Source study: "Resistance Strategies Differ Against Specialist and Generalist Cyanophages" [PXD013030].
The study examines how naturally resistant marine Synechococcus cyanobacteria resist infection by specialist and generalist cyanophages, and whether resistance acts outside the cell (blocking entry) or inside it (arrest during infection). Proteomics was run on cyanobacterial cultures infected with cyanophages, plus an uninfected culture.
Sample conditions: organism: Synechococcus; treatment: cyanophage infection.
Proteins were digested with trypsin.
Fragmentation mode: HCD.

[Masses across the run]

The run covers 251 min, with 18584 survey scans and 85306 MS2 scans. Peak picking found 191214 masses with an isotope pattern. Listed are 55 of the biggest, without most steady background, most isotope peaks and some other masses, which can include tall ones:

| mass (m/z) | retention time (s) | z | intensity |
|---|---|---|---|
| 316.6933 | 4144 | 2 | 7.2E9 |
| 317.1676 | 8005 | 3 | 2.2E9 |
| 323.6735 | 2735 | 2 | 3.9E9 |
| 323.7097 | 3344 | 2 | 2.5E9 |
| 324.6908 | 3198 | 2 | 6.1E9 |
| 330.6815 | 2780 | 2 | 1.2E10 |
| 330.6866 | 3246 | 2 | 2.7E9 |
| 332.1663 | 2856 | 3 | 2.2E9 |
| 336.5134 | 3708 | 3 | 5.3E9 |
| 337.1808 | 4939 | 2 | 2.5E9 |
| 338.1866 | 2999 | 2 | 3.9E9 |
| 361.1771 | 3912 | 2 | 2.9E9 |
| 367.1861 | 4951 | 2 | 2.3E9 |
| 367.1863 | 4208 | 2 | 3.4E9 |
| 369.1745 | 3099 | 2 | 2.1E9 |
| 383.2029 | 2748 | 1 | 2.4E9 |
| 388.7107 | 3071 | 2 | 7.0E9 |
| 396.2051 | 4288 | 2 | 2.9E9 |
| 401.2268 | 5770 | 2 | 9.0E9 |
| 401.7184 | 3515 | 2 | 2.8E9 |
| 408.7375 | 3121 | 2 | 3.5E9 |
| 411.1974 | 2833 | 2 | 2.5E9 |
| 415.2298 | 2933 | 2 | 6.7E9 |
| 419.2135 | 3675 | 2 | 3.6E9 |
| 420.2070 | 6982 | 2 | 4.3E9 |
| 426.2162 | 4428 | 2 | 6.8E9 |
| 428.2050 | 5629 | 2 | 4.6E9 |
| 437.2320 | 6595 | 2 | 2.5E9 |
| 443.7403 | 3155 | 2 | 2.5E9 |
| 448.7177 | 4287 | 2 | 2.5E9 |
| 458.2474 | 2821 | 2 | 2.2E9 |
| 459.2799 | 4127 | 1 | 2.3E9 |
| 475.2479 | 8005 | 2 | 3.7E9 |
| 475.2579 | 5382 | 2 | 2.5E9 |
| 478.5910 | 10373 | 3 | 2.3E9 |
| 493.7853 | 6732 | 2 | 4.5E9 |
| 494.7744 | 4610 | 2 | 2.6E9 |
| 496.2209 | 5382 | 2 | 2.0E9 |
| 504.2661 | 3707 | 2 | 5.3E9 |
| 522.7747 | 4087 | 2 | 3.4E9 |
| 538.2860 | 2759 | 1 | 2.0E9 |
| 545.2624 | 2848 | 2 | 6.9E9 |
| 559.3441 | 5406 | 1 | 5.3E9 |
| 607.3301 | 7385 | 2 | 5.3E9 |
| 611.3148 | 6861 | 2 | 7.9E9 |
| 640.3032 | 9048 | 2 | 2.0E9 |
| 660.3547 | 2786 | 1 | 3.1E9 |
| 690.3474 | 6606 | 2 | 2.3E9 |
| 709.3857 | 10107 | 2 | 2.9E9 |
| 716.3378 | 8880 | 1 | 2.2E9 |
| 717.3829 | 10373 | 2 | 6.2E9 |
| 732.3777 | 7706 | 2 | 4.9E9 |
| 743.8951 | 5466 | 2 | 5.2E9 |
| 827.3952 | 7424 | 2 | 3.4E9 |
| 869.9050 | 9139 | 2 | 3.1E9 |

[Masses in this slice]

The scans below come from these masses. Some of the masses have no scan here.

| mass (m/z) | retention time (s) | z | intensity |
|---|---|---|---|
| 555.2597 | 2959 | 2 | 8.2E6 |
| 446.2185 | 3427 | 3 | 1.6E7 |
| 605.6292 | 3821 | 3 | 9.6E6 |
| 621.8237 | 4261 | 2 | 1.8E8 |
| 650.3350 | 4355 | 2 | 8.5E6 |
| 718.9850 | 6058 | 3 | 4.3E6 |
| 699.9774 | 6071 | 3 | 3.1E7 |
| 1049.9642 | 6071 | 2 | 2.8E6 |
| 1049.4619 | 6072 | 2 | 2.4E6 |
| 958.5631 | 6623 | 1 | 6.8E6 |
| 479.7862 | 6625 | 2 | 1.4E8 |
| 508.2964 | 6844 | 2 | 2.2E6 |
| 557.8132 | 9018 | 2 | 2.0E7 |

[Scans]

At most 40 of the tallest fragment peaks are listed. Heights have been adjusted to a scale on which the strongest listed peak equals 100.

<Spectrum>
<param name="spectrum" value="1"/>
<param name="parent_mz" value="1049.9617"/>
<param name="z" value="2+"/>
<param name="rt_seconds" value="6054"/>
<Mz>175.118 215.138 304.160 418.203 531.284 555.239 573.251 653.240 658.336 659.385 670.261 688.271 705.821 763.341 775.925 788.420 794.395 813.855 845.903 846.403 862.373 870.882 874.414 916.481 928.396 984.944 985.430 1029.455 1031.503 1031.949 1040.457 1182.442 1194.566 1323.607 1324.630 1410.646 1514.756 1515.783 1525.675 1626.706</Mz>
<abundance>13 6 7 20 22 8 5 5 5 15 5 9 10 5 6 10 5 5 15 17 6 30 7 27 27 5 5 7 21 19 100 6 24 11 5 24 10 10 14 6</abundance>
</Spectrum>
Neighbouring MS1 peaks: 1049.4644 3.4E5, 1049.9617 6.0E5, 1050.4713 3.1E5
Fragment assignments: y1 (175.118), y2 (304.160), y3 (418.203), y4 (531.284), y5 (659.385), y6 (788.420), y7 (916.481), y8 (1031.503), y9 (1194.566), y10 (1323.607), y11 (1410.646), y11++ (705.821), y12 (1525.675), y12++ (763.341), y13 (1626.706), y13++ (813.855), y14++ (870.882), y15++ (928.396), y16++ (984.944), b5 (573.251), b6 (688.271), b10 (1182.442), y14-NH3++ (862.373), b5-H2O (555.239), b6-H2O (670.261), a2 (215.138), precursor-H2O++ (1040.457)
ID: ELDNTDSEYDQEKLNER via the M+1 peak
Probability correct: 99%
Alternatives: none

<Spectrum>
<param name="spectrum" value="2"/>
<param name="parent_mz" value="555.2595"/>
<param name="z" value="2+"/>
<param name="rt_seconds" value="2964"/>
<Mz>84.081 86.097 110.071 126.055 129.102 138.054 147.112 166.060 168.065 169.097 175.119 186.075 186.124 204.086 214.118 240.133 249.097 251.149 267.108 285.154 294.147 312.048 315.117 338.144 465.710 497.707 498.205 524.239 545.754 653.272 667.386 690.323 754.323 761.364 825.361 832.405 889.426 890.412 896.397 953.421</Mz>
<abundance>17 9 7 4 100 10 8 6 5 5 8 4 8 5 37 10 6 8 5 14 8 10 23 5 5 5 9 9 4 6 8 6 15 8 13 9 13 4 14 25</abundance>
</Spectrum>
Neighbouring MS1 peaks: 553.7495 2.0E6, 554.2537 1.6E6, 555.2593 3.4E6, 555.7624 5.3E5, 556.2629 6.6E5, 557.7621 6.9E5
Fragment assignments: y1 (147.112), y2 (294.147), y4 (524.239), y5 (653.272), y6 (754.323), y7 (825.361), y8 (896.397), y9 (953.421), b2 (214.118), b3 (285.154), y6-CH4SO (690.323), y7-CH4SO (761.364), y8-CH4SO (832.405), y9-CH4SO (889.426), a1 (129.102), a2 (186.124), immonium K-NH3 (84.081)
ID: (cam)-VGAATETEM(ox)K
Probability correct: 85%
Alternatives: none

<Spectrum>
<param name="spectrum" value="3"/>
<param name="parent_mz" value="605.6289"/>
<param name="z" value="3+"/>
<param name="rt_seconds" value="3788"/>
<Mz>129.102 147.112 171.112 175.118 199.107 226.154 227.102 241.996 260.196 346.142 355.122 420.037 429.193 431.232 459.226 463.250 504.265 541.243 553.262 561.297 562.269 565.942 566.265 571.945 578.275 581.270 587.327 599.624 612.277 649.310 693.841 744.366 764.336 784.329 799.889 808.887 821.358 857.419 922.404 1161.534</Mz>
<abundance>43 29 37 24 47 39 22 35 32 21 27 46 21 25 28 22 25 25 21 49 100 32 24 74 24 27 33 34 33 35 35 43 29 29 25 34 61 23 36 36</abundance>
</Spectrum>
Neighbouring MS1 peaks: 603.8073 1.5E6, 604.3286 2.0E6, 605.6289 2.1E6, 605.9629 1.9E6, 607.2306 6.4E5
Fragment assignments: no ion series assigned
ID: no reliable match

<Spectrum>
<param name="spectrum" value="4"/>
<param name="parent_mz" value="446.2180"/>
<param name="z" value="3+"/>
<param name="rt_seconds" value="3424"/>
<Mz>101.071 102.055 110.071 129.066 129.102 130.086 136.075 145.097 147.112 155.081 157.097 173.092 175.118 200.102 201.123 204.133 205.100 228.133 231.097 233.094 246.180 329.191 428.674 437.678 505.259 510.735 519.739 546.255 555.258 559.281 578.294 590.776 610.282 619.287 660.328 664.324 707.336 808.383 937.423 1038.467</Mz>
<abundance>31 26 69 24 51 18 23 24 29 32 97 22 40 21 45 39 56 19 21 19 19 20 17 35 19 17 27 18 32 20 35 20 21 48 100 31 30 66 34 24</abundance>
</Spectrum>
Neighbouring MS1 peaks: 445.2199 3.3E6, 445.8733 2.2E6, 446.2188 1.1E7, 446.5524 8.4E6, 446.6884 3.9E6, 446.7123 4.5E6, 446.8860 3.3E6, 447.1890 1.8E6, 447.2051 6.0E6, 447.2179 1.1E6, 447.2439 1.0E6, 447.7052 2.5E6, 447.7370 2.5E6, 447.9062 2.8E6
Fragment assignments: y1 (147.112), y4 (578.294), y5 (707.336), y6 (808.383), y7 (937.423), y8 (1038.467), y8++ (519.739), y9++ (555.258), y10++ (590.776), y11++ (619.287), b2 (157.097), b3 (228.133), y1-NH3 (130.086), y8-H2O++ (510.735), y9-H2O++ (546.255), y11-H2O++ (610.282), a2 (129.102), GA-CO internal (101.071), GA internal (129.066), AT-CO internal (145.097), AT-H2O internal (155.081), AT internal (173.092), GAA internal (200.102), TE internal (231.097), immonium E (102.055)
ID: VGAATETEMK(cam)DK
Probability correct: 50%
Alternatives: VGAATETEM(cam)KDK 10%; VGAATETEMKD(cam)K 10%

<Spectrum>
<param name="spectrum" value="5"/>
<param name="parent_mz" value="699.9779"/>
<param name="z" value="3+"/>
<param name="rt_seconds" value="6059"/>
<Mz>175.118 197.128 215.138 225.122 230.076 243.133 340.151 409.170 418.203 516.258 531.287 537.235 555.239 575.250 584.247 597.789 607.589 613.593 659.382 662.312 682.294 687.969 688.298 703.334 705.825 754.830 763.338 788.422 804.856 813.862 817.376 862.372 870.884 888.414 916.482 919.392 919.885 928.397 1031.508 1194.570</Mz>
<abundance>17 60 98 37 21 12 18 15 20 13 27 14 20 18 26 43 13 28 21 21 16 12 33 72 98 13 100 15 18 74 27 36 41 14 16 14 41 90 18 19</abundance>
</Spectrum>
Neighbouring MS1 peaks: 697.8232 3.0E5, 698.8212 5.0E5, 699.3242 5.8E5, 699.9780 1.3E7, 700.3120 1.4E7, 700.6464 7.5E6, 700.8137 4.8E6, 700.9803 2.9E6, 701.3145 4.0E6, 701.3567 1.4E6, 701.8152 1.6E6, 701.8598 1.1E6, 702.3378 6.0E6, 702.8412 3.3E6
Fragment assignments: y1 (175.118), y3 (418.203), y4 (531.287), y5 (659.382), y6 (788.422), y7 (916.482), y8 (1031.508), y8++ (516.258), y9 (1194.570), y9++ (597.789), y10++ (662.312), y11++ (705.825), y12++ (763.338), y13++ (813.862), y14++ (870.884), y15++ (928.397), b2 (243.133), y12-NH3++ (754.830), y13-H2O++ (804.856), y14-NH3++ (862.372), y15-H2O++ (919.392), y15-NH3++ (919.885), b2-H2O (225.122), b3-H2O (340.151), b5-H2O (555.239), a2 (215.138), DN internal (230.076)
ID: ELDNTDSEYDQEKLNER
Probability correct: 99%
Alternatives: none

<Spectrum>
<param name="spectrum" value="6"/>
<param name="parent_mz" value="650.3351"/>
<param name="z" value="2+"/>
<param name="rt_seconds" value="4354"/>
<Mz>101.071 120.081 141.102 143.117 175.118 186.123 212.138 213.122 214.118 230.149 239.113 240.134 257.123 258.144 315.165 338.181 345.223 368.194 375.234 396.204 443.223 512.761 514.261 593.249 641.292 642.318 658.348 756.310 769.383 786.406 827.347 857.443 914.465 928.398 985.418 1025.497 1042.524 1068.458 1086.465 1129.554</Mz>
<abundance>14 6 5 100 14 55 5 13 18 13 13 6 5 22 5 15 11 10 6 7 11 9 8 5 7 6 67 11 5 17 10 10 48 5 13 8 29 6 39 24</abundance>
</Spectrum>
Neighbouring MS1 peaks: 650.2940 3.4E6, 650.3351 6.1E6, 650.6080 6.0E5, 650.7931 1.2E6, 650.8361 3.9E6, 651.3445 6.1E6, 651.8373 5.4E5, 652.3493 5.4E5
Fragment assignments: y1 (175.118), y3 (345.223), y6 (658.348), y7 (786.406), y8 (857.443), y9 (914.465), y10 (1042.524), y11 (1129.554), b2 (258.144), b4 (443.223), b5 (514.261), b6 (642.318), y7-NH3 (769.383), y10-NH3 (1025.497), y10-H2O++ (512.761), b2-H2O (240.134), b3-H2O (368.194), a1 (143.117), a2 (230.149), QGA internal (257.123), immonium Q (101.071)
ID: (cam)-LSQGAQPTDAVR
Probability correct: 80%
Alternatives: none

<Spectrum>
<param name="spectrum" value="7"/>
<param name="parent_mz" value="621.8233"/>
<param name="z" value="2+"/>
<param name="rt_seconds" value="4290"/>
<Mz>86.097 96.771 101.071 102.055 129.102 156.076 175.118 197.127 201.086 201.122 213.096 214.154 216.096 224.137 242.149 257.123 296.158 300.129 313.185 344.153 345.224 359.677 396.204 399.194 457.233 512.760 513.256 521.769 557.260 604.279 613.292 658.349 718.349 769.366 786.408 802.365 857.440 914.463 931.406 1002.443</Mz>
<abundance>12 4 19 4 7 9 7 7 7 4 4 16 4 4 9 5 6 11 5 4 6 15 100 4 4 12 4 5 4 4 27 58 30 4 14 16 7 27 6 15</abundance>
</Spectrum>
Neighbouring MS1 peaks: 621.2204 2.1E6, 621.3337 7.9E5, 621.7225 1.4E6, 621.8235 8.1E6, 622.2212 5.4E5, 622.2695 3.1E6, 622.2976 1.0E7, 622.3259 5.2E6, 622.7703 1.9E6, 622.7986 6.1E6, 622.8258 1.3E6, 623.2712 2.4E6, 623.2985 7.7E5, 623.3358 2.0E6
Fragment assignments: y1 (175.118), y3 (345.224), y6 (658.349), y7 (786.408), y8 (857.440), y9 (914.463), y10++ (521.769), b2 (201.122), b5 (457.233), y10-H2O++ (512.760), y10-NH3++ (513.256), QGA internal (257.123), SQGA internal (344.153), immonium L/I (86.097), immonium Q (101.071)
ID: LSQGAQPTDAVR
Probability correct: 99%
Alternatives: none

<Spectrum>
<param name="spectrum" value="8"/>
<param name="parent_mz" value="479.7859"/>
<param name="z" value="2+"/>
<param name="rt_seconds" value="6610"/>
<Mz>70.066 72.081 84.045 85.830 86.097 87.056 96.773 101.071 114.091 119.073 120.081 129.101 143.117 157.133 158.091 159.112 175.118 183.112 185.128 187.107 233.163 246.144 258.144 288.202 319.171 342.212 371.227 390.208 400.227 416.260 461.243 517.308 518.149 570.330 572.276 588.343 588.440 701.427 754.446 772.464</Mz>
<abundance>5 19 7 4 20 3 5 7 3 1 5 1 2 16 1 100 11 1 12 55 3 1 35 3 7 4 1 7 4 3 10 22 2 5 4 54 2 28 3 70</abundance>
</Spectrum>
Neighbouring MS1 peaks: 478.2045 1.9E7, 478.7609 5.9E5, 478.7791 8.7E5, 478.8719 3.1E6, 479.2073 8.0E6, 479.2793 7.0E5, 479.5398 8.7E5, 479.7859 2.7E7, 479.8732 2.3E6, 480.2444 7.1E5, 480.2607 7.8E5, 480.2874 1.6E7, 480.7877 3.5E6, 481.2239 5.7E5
Fragment assignments: y1 (175.118), y2 (288.202), y3 (416.260), y4 (517.308), y5 (588.343), y6 (701.427), y7 (772.464), b2 (187.107), b3 (258.144), b4 (371.227), y1-NH3 (158.091), y5-H2O (570.330), y6-H2O++ (342.212), a2 (159.112), AL-CO internal (157.133), AL internal (185.128), immonium V (72.081), immonium Q-NH3 (84.045), immonium L/I (86.097), immonium Q (101.071)
ID: SVALATQLR
Probability correct: 99%
Alternatives: none

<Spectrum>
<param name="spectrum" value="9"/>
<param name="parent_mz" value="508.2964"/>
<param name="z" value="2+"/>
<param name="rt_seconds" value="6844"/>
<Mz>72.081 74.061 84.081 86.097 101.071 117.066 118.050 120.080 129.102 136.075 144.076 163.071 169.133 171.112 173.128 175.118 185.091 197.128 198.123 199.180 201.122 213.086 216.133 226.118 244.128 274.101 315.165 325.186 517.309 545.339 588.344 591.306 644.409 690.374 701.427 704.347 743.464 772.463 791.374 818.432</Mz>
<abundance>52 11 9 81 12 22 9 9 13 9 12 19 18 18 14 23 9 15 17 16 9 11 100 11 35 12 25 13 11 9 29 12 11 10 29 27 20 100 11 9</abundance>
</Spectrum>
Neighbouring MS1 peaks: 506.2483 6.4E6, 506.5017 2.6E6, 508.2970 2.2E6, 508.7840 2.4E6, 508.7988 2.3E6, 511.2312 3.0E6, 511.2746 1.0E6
Compared with scan 8, this peptide measures about 57.02 Da heavier. The peaks in common include that scan's y1, y4, y5, y6 and y7. Shifted by that mass: that scan's b2 to 244.128, b3 to 315.165.
Fragment assignments: y1 (175.118), y4 (517.309), y5 (588.344), y6 (701.427), y7 (772.463), b2 (244.128), b3 (315.165), b2-H2O (226.118), a1 (117.066), a2 (216.133), VA internal (171.112), immonium V (72.081), immonium T (74.061), immonium L/I (86.097), immonium Q (101.071)
ID: (cam)-SVALATQLR
Probability correct: 70%
Alternatives: none

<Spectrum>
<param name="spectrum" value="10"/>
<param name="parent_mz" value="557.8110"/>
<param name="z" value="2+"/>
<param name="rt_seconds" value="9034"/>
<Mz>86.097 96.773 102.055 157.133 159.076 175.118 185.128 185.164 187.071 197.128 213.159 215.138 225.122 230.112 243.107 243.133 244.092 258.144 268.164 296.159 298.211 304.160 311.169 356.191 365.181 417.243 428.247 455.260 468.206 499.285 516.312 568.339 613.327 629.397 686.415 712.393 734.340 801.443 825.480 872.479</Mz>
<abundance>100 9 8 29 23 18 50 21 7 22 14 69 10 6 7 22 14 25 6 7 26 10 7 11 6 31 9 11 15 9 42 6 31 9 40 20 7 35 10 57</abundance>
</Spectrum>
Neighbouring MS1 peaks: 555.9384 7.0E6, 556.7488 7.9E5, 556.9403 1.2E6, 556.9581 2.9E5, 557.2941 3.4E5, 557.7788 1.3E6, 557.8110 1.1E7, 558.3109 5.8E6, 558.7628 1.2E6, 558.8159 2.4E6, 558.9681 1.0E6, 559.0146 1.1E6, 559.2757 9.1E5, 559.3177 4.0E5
Fragment assignments: y1 (175.118), y2 (304.160), y3 (417.243), y4 (516.312), y5 (629.397), y6 (686.415), y7 (801.443), y8 (872.479), b2 (243.133), y4-NH3 (499.285), b2-H2O (225.122), b3-H2O (296.159), b5-H2O (468.206), a1 (102.055), a2 (215.138), LA-CO internal (157.133), AD-CO internal (159.076), LA internal (185.128), LV-CO internal (185.164), AD internal (187.071), LV internal (213.159), ADG internal (244.092), immonium L/I (86.097)
ID: ELADGLVLER
Probability correct: 90%
Alternatives: none

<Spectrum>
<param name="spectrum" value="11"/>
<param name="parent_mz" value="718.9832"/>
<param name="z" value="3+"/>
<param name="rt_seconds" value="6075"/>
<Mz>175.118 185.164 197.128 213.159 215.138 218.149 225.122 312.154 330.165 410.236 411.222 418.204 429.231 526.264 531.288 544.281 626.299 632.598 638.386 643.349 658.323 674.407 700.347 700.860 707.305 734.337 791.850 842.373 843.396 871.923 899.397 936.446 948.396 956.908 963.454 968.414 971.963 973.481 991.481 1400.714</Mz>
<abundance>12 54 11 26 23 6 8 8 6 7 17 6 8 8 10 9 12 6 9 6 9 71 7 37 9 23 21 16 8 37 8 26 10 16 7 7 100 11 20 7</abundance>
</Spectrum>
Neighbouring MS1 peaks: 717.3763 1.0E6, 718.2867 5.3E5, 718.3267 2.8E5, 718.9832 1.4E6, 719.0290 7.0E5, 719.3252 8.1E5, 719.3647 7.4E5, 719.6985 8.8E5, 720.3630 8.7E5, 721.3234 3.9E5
Relative to scan 5, this peptide measures about 57.02 Da heavier. The peaks in common include that scan's y1, y3 and y4. Moved by the same mass, divided by the ion's charge: that scan's y9++ to 626.299, y11++ to 734.337, y12++ to 791.850, y13++ to 842.373, y14++ to 899.397.
Fragment assignments: y1 (175.118), y3 (418.204), y4 (531.288), y9++ (626.299), y11++ (734.337), y12++ (791.850), y13++ (842.373), y14++ (899.397), y15++ (956.908), y15-NH3++ (948.396), b2-H2O (225.122), a2 (215.138), a3 (330.165)
ID: ELDNTDSEYDQEK(cam)LNER
Probability correct: 50%
Alternatives: ELDNTDSEYDQE(cam)KLNER 15%; ELDNTDSEYD(cam)QEKLNER 10%

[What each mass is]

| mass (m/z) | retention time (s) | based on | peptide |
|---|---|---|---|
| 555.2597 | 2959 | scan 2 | (cam)-VGAATETEM(ox)K |
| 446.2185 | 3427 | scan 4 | VGAATETEMK(cam)DK (uncertain) |
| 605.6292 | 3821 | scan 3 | unknown |
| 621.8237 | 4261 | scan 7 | LSQGAQPTDAVR |
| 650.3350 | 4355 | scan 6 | (cam)-LSQGAQPTDAVR (uncertain) |
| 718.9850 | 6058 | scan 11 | ELDNTDSEYDQEK(cam)LNER (uncertain) |
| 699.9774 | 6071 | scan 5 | ELDNTDSEYDQEKLNER |
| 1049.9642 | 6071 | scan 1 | ELDNTDSEYDQEKLNER via the M+1 peak |
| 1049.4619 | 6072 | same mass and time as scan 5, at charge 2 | ELDNTDSEYDQEKLNER |
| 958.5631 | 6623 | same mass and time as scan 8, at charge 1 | SVALATQLR |
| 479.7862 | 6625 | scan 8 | SVALATQLR |
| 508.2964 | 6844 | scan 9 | (cam)-SVALATQLR (uncertain) |
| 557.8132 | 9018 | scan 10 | ELADGLVLER |